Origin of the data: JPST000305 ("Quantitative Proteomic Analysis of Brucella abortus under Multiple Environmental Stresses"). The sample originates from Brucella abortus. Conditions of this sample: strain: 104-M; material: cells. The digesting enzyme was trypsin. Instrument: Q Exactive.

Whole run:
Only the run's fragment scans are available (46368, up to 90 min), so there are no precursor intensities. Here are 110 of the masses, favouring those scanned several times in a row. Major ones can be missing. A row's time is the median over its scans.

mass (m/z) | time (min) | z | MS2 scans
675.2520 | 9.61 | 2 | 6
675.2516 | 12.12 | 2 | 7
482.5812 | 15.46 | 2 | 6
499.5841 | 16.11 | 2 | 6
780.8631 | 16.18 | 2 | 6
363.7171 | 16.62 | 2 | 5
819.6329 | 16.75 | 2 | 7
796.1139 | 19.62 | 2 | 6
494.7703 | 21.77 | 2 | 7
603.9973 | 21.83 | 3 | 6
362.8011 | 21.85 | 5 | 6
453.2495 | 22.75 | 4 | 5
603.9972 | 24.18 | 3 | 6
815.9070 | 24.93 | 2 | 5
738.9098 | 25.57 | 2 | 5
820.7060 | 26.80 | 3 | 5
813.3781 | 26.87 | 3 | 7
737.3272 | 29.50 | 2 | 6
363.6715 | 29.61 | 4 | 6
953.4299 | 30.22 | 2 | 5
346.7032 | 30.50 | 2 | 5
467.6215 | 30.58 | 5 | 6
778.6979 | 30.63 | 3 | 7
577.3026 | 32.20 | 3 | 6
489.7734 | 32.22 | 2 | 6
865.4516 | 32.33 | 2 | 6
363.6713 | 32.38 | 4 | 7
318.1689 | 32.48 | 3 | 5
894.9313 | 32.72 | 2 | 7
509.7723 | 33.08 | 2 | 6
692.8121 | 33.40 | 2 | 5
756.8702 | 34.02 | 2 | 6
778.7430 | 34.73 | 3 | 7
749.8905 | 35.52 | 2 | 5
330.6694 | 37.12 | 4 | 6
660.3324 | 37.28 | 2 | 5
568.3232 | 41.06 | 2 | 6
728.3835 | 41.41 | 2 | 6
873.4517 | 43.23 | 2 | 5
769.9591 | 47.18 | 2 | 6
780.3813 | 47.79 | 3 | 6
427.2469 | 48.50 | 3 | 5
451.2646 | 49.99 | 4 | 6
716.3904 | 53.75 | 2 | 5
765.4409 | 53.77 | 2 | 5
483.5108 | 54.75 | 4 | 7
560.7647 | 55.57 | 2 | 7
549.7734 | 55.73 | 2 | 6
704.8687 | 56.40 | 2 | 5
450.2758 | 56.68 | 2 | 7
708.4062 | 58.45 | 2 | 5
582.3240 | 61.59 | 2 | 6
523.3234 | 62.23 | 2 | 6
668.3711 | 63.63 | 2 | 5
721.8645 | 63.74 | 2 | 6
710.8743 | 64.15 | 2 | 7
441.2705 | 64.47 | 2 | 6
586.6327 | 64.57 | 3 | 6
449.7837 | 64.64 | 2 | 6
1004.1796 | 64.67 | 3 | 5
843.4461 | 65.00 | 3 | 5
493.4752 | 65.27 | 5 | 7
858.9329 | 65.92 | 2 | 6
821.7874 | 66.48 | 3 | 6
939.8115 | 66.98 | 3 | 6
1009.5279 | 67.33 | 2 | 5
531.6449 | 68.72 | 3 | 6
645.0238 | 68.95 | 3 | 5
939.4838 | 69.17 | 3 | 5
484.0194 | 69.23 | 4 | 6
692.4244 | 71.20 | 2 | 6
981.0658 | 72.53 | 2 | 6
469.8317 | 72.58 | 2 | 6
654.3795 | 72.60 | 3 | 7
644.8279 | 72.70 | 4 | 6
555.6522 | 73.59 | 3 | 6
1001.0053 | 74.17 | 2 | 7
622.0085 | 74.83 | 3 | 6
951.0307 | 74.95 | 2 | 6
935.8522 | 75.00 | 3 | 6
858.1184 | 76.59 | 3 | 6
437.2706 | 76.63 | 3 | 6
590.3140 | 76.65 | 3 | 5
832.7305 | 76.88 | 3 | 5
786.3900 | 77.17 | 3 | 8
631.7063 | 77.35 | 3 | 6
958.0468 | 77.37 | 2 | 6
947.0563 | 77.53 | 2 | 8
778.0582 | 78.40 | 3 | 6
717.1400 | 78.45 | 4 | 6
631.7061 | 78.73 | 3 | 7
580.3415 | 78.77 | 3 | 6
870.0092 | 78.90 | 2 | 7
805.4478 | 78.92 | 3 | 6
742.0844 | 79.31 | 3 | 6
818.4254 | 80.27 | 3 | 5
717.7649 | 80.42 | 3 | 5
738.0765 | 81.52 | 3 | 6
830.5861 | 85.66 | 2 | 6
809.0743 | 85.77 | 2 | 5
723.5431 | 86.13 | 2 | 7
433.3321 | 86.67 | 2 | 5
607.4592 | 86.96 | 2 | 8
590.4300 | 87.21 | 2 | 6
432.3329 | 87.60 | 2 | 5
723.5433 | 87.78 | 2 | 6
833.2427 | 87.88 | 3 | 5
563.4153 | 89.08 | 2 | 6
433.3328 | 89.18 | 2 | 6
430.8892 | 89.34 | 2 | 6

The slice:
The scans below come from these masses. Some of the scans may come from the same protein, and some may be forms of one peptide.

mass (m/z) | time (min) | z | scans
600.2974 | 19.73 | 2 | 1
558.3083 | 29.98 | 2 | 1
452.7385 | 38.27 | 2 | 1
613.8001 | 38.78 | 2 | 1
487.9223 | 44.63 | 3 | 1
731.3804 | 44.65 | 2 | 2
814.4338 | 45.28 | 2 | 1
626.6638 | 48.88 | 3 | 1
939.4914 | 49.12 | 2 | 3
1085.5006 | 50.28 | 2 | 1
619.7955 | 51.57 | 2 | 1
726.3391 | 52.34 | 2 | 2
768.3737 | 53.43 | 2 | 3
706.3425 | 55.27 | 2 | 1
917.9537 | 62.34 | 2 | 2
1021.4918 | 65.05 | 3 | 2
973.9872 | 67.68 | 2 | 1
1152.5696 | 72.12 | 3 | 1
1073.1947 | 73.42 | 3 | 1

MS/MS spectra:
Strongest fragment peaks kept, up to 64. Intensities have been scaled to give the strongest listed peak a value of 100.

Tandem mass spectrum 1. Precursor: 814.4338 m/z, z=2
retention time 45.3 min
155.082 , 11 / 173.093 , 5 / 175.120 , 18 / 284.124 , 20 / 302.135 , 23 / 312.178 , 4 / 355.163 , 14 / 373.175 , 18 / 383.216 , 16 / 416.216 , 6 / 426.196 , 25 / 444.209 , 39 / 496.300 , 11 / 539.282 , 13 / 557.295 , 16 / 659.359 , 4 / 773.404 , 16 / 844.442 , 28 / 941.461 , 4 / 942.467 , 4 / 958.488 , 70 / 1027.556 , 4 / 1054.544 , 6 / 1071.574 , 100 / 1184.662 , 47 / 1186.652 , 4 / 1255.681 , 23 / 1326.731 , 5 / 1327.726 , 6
Peaks accounted for:
175.120  y1
312.178  y2
383.216  y3
496.300  y4
659.359  y5
773.404  y6
844.442  y7
958.488  y8
1071.574  y9
1184.662  y10
1255.681  y11
1326.731  y12
173.093  b2
302.135  b3
373.175  b4
444.209  b5
557.295  b6
941.461  y8-NH3
1054.544  y9-NH3
155.082  b2-H2O
284.124  b3-H2O
355.163  b4-H2O
426.196  b5-H2O
539.282  b6-H2O
416.216  a5
942.467  y8-NH3 isotope
1327.726  y12 isotope
Putative peptide: ATEAAILNANYIAHR [high]
From: Glycine dehydrogenase (decarboxylating) (gcvP, P62920)

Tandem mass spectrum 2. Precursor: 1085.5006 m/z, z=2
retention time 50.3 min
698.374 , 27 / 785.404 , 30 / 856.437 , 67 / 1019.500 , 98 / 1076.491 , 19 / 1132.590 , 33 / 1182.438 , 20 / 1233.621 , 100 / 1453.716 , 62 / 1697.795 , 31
Peaks accounted for:
698.374  y5
785.404  y6
856.437  y7
1019.500  y8
1132.590  y9
1233.621  y10
1453.716  y12
1697.795  y14
1076.491  p-H2O^2+
Putative peptide: GATNEDEGYTLYASHTVWR [fairly high]
From: ABM domain-containing protein (BruAb2_0661, Q577W3)

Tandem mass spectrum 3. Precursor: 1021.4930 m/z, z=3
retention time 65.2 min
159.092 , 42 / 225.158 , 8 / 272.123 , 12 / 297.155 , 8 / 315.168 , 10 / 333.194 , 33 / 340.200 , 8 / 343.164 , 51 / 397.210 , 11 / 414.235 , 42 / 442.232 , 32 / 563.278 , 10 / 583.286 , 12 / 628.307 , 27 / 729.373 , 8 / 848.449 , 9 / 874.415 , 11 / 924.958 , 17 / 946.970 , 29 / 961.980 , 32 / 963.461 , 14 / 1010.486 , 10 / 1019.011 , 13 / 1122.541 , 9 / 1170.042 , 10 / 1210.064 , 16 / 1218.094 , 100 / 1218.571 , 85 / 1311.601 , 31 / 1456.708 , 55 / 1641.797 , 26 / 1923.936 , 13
Peaks accounted for:
333.194  y2
563.278  y4
848.449  y7
963.461  y8
1456.708  y13
1641.797  y15
961.980  y18^2+
1019.011  y19^2+
1218.094  y23^2+
343.164  b4
442.232  b5
628.307  b6
1010.486  y19-NH3^2+
1923.936  b19-H2O
315.168  a4
414.235  a5
272.123  int DGV
159.092  imm W
Putative peptide: VADGVWPADDNPLANAPHTASDTLATEWK [fairly high]
From: Glycine dehydrogenase (decarboxylating) (gcvP, P62920)

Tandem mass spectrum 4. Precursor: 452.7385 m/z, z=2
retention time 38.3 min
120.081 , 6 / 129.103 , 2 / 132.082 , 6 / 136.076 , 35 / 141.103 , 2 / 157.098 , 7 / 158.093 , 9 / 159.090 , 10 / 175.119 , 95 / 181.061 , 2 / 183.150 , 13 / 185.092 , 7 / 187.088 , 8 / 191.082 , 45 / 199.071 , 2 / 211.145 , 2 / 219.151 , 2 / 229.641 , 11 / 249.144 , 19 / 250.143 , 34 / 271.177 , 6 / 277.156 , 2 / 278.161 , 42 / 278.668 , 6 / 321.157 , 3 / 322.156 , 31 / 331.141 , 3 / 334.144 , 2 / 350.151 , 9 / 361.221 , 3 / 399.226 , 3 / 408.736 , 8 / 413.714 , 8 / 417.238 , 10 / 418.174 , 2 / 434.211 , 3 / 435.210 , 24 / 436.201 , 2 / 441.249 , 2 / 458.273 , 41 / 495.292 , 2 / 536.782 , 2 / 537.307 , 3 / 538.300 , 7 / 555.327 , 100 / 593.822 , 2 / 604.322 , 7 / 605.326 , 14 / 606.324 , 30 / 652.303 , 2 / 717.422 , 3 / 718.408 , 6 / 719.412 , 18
Peaks accounted for:
175.119  y1
361.221  y3
458.273  y4
229.641  y4^2+
555.327  y5
350.151  b2
158.093  y1-NH3
441.249  y4-NH3
538.300  y5-NH3
322.156  a2
136.076  imm Y
159.090  imm W
Putative peptide: YWPPVSR [fairly high]
From: Glycine dehydrogenase (decarboxylating) (gcvP, P62920)

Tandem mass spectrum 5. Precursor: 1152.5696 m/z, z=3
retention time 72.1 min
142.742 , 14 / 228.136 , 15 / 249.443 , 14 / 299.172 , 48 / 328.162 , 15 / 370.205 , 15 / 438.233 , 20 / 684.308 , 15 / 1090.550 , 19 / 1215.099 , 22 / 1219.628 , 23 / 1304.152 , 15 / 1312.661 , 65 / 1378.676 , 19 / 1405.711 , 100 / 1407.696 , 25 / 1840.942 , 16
Peaks accounted for:
438.233  y4
1090.550  y10
1405.711  y13
1840.942  y17
1312.661  y24^2+
228.136  b2
299.172  b3
370.205  b4
1304.152  y24-NH3^2+
684.308  b7-NH3
328.162  int NAAA
Putative peptide: LNAAAEMMPVSWNTVANLHPFAPAEQVQGYAK [fairly high]
From: Glycine dehydrogenase (decarboxylating) (gcvP, P62920)

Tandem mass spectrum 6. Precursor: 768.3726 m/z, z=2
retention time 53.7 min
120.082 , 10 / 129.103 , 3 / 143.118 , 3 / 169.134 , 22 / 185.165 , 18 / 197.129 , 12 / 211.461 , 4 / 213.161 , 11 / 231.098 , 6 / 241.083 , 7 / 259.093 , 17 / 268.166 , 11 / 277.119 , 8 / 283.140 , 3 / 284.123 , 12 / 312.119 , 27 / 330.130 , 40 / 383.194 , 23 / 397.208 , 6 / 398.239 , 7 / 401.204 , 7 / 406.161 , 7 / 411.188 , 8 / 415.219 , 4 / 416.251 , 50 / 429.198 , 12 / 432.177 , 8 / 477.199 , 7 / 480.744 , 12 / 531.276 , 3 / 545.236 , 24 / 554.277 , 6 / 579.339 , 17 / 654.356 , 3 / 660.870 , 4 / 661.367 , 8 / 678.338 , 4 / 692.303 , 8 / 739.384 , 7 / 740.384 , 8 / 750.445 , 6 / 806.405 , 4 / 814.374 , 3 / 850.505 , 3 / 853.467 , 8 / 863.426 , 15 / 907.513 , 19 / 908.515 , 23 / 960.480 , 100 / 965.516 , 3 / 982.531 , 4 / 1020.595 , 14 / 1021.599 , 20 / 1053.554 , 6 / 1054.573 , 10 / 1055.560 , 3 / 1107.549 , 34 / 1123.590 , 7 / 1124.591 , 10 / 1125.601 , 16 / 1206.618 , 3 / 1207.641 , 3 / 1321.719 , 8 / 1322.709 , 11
Peaks accounted for:
416.251  y4
531.276  y5
806.405  y8
863.426  y9
960.480  y10
480.744  y10^2+
1107.549  y11
554.277  y11^2+
1206.618  y12
259.093  b2
330.130  b3
429.198  b4
129.103  y1-H2O
398.239  y4-H2O
241.083  b2-H2O
312.119  b3-H2O
411.188  b4-H2O
231.098  a2
401.204  a4
283.140  int PGGA
545.236  int PGGAFD
120.082  imm F
Putative peptide: EEAVFPGGAFDPTAK [high]
From: Glycine dehydrogenase (decarboxylating) (gcvP, P62920)
Further peaks fit a co-eluting peptide: LVDSVIGTGIPHLGR/2 at m/z 767.44, with b2 213.161, b4 415.219, y5 579.339, y9 907.513, y10 1020.595, y13 1321.719

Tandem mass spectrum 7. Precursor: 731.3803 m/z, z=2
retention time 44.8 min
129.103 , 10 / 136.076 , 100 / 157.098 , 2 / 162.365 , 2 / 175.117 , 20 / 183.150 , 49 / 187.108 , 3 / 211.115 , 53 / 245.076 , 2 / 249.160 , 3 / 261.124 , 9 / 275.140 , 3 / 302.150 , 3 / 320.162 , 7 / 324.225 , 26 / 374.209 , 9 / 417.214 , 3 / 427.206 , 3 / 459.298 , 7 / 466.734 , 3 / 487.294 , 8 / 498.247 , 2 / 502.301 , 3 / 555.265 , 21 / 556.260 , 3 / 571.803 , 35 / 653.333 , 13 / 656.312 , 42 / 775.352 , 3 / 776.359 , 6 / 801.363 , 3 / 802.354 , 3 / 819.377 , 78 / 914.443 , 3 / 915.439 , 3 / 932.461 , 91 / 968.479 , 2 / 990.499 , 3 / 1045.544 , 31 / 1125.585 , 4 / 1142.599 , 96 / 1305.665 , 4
Peaks accounted for:
175.117  y1
427.206  y3
498.247  y4
555.265  y5
656.312  y6
819.377  y7
932.461  y8
466.734  y8^2+
1045.544  y9
1142.599  y10
571.803  y10^2+
1305.665  y11
653.333  y11^2+
157.098  b2
320.162  b3
417.214  b4
801.363  y7-H2O
802.354  y7-NH3
914.443  y8-H2O
915.439  y8-NH3
302.150  b3-H2O
129.103  a2
261.124  int YP
374.209  int YPI
487.294  int YPIL
136.076  imm Y
Putative peptide: GVYPILYTGAHDR [high]
From: Glycine dehydrogenase (decarboxylating) (gcvP, P62920)

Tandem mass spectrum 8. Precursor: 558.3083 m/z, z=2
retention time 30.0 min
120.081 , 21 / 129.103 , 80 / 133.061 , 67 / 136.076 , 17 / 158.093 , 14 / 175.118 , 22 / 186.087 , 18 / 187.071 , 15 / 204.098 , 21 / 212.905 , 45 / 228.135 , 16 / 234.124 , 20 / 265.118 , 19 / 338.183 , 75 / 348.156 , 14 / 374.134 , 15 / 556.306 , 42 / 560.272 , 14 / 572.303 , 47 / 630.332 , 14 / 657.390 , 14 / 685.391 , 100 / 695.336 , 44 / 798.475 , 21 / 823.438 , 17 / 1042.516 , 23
Peaks accounted for:
133.061  y1
204.098  y2
572.303  b6
685.391  b7
798.475  b8
186.087  y2-H2O
187.071  y2-NH3
657.390  a7
Putative peptide: KATEAAILNAN [high]
From: Glycine dehydrogenase (decarboxylating) (gcvP, P62920)

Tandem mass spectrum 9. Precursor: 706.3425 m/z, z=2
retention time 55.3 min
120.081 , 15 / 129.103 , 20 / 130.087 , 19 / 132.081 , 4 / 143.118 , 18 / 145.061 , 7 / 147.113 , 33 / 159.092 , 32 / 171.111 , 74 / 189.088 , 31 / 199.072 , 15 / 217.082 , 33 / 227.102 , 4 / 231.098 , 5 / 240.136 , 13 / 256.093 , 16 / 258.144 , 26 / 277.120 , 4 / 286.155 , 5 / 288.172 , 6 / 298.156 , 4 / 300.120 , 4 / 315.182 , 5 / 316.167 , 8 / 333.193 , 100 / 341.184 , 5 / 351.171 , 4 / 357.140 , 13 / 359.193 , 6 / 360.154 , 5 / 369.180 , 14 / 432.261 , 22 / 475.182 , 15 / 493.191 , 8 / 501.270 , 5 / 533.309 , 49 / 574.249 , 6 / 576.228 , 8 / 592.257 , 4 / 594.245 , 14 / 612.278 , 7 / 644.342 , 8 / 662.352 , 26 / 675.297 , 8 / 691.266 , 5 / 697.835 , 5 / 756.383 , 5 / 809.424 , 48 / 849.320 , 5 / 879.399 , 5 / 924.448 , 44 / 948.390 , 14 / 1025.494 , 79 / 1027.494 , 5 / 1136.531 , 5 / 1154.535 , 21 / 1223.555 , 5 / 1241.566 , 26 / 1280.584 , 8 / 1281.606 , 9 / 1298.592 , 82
Peaks accounted for:
147.113  y1
333.193  y2
432.261  y3
533.309  y4
662.352  y5
809.424  y6
924.448  y7
1025.494  y8
1154.535  y9
1241.566  y10
1298.592  y11
171.111  b2
258.144  b3
129.103  y1-H2O
130.087  y1-NH3
315.182  y2-H2O
316.167  y2-NH3
644.342  y5-H2O
1136.531  y9-H2O
1223.555  y10-H2O
612.278  y10-H2O^2+
1280.584  y11-H2O
240.136  b3-H2O
369.180  b4-H2O
143.118  a2
697.835  p-NH3^2+
145.061  int GS
189.088  int SE-CO
199.072  int SE-H2O
217.082  int SE
231.098  int ET
277.120  int FE
286.155  int VW
493.191  int ETDF
120.081  imm F
159.092  imm W
Putative peptide: IGSETDFETVWK [high]
From: ABM domain-containing protein (BruAb2_0661, Q577W3)

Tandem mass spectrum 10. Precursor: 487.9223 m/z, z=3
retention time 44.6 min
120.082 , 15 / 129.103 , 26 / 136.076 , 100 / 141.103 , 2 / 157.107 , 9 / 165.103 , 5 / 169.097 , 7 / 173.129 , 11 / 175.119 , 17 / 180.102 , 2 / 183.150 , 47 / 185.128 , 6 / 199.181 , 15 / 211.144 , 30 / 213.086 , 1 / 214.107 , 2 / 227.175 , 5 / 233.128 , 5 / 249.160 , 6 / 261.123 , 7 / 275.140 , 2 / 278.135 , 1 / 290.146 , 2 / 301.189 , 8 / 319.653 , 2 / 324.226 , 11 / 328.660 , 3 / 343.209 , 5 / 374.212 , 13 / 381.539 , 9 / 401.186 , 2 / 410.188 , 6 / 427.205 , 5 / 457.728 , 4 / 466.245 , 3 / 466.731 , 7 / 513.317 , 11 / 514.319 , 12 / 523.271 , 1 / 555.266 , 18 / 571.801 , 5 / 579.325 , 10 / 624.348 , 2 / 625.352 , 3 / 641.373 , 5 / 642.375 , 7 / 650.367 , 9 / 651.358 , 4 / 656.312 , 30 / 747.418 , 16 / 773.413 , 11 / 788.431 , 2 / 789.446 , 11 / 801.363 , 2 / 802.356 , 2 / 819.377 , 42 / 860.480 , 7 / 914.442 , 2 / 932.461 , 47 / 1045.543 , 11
Same neutral mass as scan 7, at another charge and at about the same time. Shared peaks include scan 7's y3, y5, y6, y7, y8, y8^2+, y9 and y10^2+.
Peaks accounted for:
175.119  y1
290.146  y2
427.205  y3
214.107  y3^2+
555.266  y5
278.135  y5^2+
656.312  y6
328.660  y6^2+
819.377  y7
410.188  y7^2+
932.461  y8
466.731  y8^2+
1045.543  y9
523.271  y9^2+
571.801  y10^2+
381.539  y10^3+
157.107  y1-H2O
319.653  y6-H2O^2+
801.363  y7-H2O
802.356  y7-NH3
401.186  y7-H2O^2+
914.442  y8-H2O
457.728  y8-H2O^2+
788.431  b7-H2O
129.103  a2
183.150  int PI-CO
211.144  int PI
233.128  int YP-CO
261.123  int YP
136.076  imm Y
Putative peptide: GVYPILYTGAHDR [high]
From: Glycine dehydrogenase (decarboxylating) (gcvP, P62920)
Further peaks fit a co-eluting peptide: LIPALYQR/2 at m/z 487.30, with b2 227.175, b3 324.226, y3 466.245, y4 579.325, y5 650.367, y6 747.418

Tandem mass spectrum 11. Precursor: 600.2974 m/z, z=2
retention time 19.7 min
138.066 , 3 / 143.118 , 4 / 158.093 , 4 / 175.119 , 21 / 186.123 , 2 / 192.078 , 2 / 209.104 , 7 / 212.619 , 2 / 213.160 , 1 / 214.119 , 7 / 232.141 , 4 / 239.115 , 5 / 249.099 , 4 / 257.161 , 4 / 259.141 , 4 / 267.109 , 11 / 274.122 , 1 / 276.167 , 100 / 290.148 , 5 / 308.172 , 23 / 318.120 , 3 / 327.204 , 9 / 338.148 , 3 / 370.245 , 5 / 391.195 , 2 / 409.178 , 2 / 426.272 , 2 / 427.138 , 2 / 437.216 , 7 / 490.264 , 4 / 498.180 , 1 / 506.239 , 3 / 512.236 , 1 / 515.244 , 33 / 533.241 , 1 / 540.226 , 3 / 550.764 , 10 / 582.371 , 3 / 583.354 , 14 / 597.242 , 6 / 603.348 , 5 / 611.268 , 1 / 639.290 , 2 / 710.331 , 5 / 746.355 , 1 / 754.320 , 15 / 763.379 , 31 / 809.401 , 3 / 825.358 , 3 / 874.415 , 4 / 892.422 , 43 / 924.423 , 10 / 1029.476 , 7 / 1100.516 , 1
Peaks accounted for:
175.119  y1
276.167  y2
391.195  y3
490.264  y4
603.348  y5
763.379  y6
892.422  y7
1029.476  y8
515.244  y8^2+
1100.516  y9
550.764  y9^2+
308.172  b3
437.216  b4
597.242  b5
710.331  b6
809.401  b7
924.423  b8
158.093  y1-NH3
259.141  y2-NH3
746.355  y6-NH3
874.415  y7-H2O
506.239  y8-H2O^2+
143.118  a2
209.104  int AH
213.160  int IV
239.115  int HE-CO
249.099  int HE-H2O
267.109  int HE
274.122  int C(+57.02)I
338.148  int AHE
427.138  int HEC(+57.02)
498.180  int AHEC(+57.02)
540.226  int HEC(+57.02)I
Putative peptide: VAHEC(+57.02)IVDTR [high]
From: Glycine dehydrogenase (decarboxylating) (gcvP, P62920)

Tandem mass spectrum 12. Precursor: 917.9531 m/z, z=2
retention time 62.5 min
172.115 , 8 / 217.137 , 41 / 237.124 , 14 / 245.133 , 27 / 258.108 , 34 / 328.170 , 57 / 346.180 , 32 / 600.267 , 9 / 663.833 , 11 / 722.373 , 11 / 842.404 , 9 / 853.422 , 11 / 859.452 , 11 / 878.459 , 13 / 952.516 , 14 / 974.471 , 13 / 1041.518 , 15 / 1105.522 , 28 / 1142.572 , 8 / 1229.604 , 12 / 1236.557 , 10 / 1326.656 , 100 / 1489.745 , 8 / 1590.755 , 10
Peaks accounted for:
722.373  y6
878.459  y8
1041.518  y9
1142.572  y10
1229.604  y11
1326.656  y12
663.833  y12^2+
1590.755  y14
245.133  b2
346.180  b3
328.170  b3-H2O
217.137  a2
Putative peptide: MITYPSTYGVFEEGIK [high]
From: Glycine dehydrogenase (decarboxylating) (gcvP, P62920)

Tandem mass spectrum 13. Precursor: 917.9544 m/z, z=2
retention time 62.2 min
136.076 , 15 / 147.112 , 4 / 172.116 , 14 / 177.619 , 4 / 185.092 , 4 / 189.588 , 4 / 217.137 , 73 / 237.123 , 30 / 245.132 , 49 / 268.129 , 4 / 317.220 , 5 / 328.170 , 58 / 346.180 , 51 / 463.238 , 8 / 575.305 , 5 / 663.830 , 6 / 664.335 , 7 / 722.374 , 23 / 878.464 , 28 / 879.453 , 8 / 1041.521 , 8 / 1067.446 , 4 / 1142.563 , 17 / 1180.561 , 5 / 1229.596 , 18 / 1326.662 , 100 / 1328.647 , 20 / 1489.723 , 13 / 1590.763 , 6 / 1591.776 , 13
The same precursor as scan 12 and at about the same time. Recurring here: scan 12's y6, y8, y9, y10, y11, y12, y12^2+ and y14.
Peaks accounted for:
147.112  y1
317.220  y3
575.305  y5
722.374  y6
878.464  y8
1041.521  y9
1142.563  y10
1229.596  y11
1326.662  y12
663.830  y12^2+
1489.723  y13
1590.763  y14
245.132  b2
346.180  b3
328.170  b3-H2O
217.137  a2
185.092  int PS
136.076  imm Y
664.335  y12^2+ isotope
Putative peptide: MITYPSTYGVFEEGIK [high]
From: Glycine dehydrogenase (decarboxylating) (gcvP, P62920)

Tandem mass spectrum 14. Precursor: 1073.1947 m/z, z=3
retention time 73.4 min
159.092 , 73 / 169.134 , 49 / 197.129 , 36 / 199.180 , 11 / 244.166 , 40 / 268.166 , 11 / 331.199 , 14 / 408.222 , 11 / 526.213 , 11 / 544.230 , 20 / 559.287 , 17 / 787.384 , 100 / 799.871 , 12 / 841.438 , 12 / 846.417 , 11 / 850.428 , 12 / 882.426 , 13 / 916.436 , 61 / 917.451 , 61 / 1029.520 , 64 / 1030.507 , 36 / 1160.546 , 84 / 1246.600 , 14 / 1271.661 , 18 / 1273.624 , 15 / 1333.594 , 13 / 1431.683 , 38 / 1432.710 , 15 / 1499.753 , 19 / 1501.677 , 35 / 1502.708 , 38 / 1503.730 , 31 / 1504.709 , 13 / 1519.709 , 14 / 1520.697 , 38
Peaks accounted for:
244.166  y2
787.384  y7
916.436  y8
1029.520  y9
1160.546  y10
1273.624  y11
1431.683  y13
846.417  b7
917.451  b8
1246.600  b11
1519.709  b13
841.438  y16-NH3^2+
1501.677  b13-H2O
799.871  b14-H2O^2+
199.180  a2
169.134  int PV-CO
197.129  int PV
268.166  int PVA
544.230  int PTESE
159.092  imm W
Putative peptide: LIDYGFHAPTMSWPVAGTLMIEPTESEPK [fairly high]
From: Glycine dehydrogenase (decarboxylating) (gcvP, P62920)

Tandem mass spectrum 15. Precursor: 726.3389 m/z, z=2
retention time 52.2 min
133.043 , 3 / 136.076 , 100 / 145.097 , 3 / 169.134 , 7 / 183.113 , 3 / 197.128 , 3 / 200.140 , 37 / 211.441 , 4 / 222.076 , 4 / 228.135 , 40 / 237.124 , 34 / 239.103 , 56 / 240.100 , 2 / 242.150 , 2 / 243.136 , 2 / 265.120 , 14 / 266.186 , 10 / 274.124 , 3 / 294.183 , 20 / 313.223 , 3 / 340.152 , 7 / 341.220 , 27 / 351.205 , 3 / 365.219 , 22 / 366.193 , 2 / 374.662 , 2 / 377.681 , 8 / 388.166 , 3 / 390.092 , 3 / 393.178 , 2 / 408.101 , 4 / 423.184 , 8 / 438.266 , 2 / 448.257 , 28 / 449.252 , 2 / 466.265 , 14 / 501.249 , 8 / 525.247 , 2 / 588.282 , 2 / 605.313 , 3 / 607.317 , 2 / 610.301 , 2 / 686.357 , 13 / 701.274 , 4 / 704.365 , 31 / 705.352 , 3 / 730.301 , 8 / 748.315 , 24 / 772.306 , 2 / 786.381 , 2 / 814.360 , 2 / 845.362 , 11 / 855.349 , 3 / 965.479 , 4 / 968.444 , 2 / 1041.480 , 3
Peaks accounted for:
239.103  y2
340.152  y3
607.317  y6
704.365  y7
228.135  b2
341.220  b3
501.249  b4
588.282  b5
748.315  b6
845.362  b7
1041.480  b9
393.178  y4-H2O
686.357  y7-H2O
730.301  b6-H2O
200.140  a2
313.223  a3
169.134  int PV-CO
197.128  int PV
237.124  int TY-CO
265.120  int TY
274.124  int IC(+57.02)
294.183  int PPV
365.219  int PPVA
390.092  int C(+57.02)SC(+57.02)-H2O
408.101  int C(+57.02)SC(+57.02)
466.265  int PPVAT
133.043  imm C(cam)
136.076  imm Y
Putative peptide: NLIC(+57.02)SC(+57.02)PPVATYG [high]
From: Glycine dehydrogenase (decarboxylating) (gcvP, P62920)

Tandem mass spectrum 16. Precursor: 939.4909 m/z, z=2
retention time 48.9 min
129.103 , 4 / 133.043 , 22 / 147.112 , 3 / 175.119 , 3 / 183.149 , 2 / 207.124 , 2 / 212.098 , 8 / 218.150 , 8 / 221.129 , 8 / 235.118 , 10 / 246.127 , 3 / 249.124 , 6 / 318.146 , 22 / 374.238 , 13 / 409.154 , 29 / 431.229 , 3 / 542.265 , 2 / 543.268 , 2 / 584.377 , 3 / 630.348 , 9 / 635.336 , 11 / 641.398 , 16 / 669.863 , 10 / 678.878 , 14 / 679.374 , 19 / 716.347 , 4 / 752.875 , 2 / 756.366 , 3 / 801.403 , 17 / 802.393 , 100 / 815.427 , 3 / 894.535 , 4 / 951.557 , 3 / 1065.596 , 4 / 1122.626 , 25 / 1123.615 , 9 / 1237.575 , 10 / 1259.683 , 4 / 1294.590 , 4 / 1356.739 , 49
Peaks accounted for:
147.112  y1
218.150  y2
374.238  y4
584.377  y6
641.398  y7
894.535  y10
951.557  y11
1065.596  y13
1122.626  y14
1259.683  y15
630.348  y15^2+
1356.739  y16
678.878  y16^2+
815.427  y18^2+
249.124  b2
409.154  b3
1237.575  b13
1294.590  b14
752.875  b16^2+
129.103  y1-H2O
221.129  a2
207.124  int PH-CO
235.118  int PH
133.043  imm C(cam)
679.374  y16^2+ isotope
Putative peptide: TFC(+57.02)IPHGGGGPGVGPIGVAK [high]
From: Glycine dehydrogenase (decarboxylating) (gcvP, P62920)

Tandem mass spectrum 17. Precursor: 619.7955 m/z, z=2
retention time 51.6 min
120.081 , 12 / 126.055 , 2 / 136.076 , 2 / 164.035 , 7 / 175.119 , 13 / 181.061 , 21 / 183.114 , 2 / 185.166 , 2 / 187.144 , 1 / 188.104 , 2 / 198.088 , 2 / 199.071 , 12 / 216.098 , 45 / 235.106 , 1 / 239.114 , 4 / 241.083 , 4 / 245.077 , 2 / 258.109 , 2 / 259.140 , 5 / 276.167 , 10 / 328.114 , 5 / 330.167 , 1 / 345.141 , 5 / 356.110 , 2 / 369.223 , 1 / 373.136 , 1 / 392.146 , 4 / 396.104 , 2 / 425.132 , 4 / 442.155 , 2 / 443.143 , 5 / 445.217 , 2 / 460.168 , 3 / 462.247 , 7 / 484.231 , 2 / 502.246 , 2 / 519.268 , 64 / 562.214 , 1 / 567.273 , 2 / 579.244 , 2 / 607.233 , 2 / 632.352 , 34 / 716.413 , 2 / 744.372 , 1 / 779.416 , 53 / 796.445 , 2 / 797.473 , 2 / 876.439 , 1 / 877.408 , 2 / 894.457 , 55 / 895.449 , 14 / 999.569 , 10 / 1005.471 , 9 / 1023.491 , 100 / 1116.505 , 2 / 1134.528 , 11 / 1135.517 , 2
Peaks accounted for:
175.119  y1
276.167  y2
462.247  y3
519.268  y4
632.352  y5
779.416  y6
894.457  y7
1023.491  y8
216.098  b2
345.141  b3
460.168  b4
607.233  b5
259.140  y2-NH3
445.217  y3-NH3
502.246  y4-NH3
876.439  y7-H2O
1005.471  y8-H2O
1134.528  y9-NH3
567.273  y9-H2O^2+
198.088  b2-H2O
199.071  b2-NH3
328.114  b3-NH3
442.155  b4-H2O
443.143  b4-NH3
188.104  a2
579.244  a5
245.077  int ED
258.109  int QE
373.136  int QED
392.146  int EDF
120.081  imm F
Putative peptide: SQEDFIGWTR [high]
From: ABM domain-containing protein (BruAb2_0661, Q577W3)

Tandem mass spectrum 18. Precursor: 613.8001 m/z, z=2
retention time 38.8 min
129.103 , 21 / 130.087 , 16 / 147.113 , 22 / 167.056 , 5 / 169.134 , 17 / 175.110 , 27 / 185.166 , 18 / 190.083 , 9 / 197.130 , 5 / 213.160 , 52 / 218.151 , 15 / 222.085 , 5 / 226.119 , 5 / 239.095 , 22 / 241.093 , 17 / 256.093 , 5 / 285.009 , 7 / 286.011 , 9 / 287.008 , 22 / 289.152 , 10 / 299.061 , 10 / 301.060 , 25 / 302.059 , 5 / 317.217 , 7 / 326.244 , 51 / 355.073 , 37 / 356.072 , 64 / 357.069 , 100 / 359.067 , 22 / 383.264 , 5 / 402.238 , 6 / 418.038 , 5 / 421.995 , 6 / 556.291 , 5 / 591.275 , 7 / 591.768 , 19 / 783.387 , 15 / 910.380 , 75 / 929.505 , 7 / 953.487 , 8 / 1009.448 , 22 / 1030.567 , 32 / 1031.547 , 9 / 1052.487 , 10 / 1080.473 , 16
Peaks accounted for:
147.113  y1
218.151  y2
317.217  y3
783.387  y7
953.487  y9
556.291  y11^2+
910.380  b9
1009.448  b10
129.103  y1-H2O
130.087  y1-NH3
256.093  b3-H2O
Putative peptide: DSAGITVEDVAK, carrying a sodium ion in place of a proton (+21.982 Da) at an undetermined site [fairly high]
From: Glycine dehydrogenase (decarboxylating) (gcvP, P62920)

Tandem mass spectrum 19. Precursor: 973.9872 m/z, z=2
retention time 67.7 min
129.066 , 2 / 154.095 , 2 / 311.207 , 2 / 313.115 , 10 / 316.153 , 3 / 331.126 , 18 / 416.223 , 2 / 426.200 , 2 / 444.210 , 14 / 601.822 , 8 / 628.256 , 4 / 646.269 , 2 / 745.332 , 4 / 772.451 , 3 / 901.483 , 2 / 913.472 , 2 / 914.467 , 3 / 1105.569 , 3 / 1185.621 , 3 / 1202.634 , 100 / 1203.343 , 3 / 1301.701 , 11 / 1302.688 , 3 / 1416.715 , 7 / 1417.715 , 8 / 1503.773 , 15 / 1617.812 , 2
Peaks accounted for:
772.451  y6
901.483  y7
1105.569  y9
1202.634  y10
601.822  y10^2+
1301.701  y11
1416.715  y12
1503.773  y13
331.126  b3
444.210  b4
646.269  b6
745.332  b7
1185.621  y10-NH3
313.115  b3-H2O
426.200  b4-H2O
628.256  b6-H2O
316.153  int LSD
1417.715  y12 isotope
Putative peptide: DSQLSDVPGFESFHLLR [high]
From: ABM domain-containing protein (BruAb2_0661, Q577W3)

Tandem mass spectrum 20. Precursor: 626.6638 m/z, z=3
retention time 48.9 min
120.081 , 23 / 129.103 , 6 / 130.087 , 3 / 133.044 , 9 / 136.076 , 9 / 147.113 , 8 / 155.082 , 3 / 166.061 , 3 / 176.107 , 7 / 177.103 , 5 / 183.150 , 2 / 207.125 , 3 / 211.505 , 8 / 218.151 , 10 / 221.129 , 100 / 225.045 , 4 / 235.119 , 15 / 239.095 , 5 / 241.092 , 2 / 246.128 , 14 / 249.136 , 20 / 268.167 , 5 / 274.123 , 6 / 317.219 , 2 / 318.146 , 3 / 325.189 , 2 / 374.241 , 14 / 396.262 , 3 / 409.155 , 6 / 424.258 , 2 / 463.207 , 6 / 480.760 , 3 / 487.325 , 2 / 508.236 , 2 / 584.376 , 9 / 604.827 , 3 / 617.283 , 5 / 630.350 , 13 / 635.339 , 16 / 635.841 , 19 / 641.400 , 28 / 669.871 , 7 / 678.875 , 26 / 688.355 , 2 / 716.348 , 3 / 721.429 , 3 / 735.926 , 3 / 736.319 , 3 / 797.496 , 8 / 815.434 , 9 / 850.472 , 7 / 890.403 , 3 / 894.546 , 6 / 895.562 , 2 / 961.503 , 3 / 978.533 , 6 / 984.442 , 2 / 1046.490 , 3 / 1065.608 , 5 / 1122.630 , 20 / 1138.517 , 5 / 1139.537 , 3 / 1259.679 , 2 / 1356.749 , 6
The same neutral mass as scan 16, in a different charge state and at about the same time. Shared peaks include scan 16's y10, y13, y14, y15, y15^2+, y16, y16^2+ and y18^2+.
Peaks accounted for:
147.113  y1
218.151  y2
317.219  y3
374.241  y4
487.325  y5
584.376  y6
641.400  y7
797.496  y9
894.546  y10
1065.608  y13
1122.630  y14
1259.679  y15
630.350  y15^2+
1356.749  y16
678.875  y16^2+
815.434  y18^2+
409.155  b3
984.442  b10
1138.517  b12
129.103  y1-H2O
130.087  y1-NH3
221.129  a2
155.082  int GP
207.125  int PH-CO
235.119  int PH
246.128  int C(+57.02)I-CO
268.167  int GPI
274.123  int C(+57.02)I
325.189  int GPIG
463.207  int PHGGGG
508.236  int C(+57.02)IPH
120.081  imm F
133.044  imm C(cam)
Putative peptide: TFC(+57.02)IPHGGGGPGVGPIGVAK [high]
From: Glycine dehydrogenase (decarboxylating) (gcvP, P62920)

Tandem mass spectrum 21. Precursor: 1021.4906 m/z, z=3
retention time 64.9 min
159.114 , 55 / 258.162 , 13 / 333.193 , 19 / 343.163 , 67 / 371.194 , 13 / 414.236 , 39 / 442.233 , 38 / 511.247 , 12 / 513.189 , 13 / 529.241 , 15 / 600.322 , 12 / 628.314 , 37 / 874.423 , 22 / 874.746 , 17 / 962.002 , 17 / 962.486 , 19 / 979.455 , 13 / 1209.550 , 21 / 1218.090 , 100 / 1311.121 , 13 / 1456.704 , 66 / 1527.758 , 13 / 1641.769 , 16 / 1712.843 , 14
Same precursor as scan 3 and at about the same time. Recurring here: scan 3's b4, b5, b6, y2, y13, y15, y18^2+ and y23^2+.
Peaks accounted for:
333.193  y2
1456.704  y13
1527.758  y14
1641.769  y15
1712.843  y16
962.002  y18^2+
1218.090  y23^2+
1311.121  y24^2+
343.163  b4
442.233  b5
628.314  b6
1209.550  y23-NH3^2+
414.236  a5
600.322  a6
Putative peptide: VADGVWPADDNPLANAPHTASDTLATEWK [fairly high]
From: Glycine dehydrogenase (decarboxylating) (gcvP, P62920)

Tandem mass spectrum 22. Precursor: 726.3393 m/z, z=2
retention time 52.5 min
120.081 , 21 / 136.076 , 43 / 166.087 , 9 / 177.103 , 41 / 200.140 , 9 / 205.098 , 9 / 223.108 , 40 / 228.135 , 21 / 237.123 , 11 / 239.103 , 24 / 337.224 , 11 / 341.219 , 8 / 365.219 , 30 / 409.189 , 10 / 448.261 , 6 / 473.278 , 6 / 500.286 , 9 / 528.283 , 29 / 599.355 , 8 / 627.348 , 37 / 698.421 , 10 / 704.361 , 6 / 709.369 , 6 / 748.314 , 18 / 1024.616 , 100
The same precursor as scan 15 and at about the same time. Shared peaks include scan 15's b2, b3, b6, y2 and y7.
Peaks accounted for:
239.103  y2
704.361  y7
228.135  b2
341.219  b3
748.314  b6
200.140  a2
365.219  int PPVA
136.076  imm Y
Putative peptide: NLIC(+57.02)SC(+57.02)PPVATYG [fairly high]
From: Glycine dehydrogenase (decarboxylating) (gcvP, P62920)

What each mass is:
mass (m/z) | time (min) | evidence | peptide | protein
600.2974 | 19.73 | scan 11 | VAHEC(+57.02)IVDTR | gcvP
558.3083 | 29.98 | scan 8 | KATEAAILNAN | gcvP
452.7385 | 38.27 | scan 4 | YWPPVSR | gcvP
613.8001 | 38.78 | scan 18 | DSAGITVEDVAK with a sodium ion in place of a proton (+21.982 Da); the site is not settled | gcvP
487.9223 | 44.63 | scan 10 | GVYPILYTGAHDR | gcvP
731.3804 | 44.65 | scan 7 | GVYPILYTGAHDR | gcvP
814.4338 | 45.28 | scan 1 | ATEAAILNANYIAHR | gcvP
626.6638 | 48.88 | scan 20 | TFC(+57.02)IPHGGGGPGVGPIGVAK | gcvP
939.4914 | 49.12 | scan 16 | TFC(+57.02)IPHGGGGPGVGPIGVAK | gcvP
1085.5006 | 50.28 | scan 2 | GATNEDEGYTLYASHTVWR | ABM domain-containing protein (Q577W3)
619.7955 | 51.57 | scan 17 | SQEDFIGWTR | ABM domain-containing protein (Q577W3)
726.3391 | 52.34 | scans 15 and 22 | NLIC(+57.02)SC(+57.02)PPVATYG | gcvP
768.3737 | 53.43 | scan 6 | EEAVFPGGAFDPTAK | gcvP
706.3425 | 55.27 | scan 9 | IGSETDFETVWK | ABM domain-containing protein (Q577W3)
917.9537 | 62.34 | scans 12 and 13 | MITYPSTYGVFEEGIK | gcvP
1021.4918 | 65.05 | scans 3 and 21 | VADGVWPADDNPLANAPHTASDTLATEWK | gcvP
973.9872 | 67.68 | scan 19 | DSQLSDVPGFESFHLLR | ABM domain-containing protein (Q577W3)
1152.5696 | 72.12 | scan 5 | LNAAAEMMPVSWNTVANLHPFAPAEQVQGYAK | gcvP
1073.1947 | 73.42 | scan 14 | LIDYGFHAPTMSWPVAGTLMIEPTESEPK | gcvP

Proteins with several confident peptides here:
- Scans 1, 3, 4, 5, 6, 7, 8, 10, 11, 12, 13, 14, 15, 16, 18, 20, 21 and 22: 13 peptides of Glycine dehydrogenase (decarboxylating) (gcvP, P62920). These scans cover residues 493-524, 627-642, 686-705, 751-766, 769-791, 795-806, 808-836, 856-884, 890-911 and 920-932 of its 932 residues.
- Scans 2, 9, 17 and 19: 4 peptides of ABM domain-containing protein (BruAb2_0661, Q577W3). These scans cover residues 12-23 and 26-71 of its 104 residues.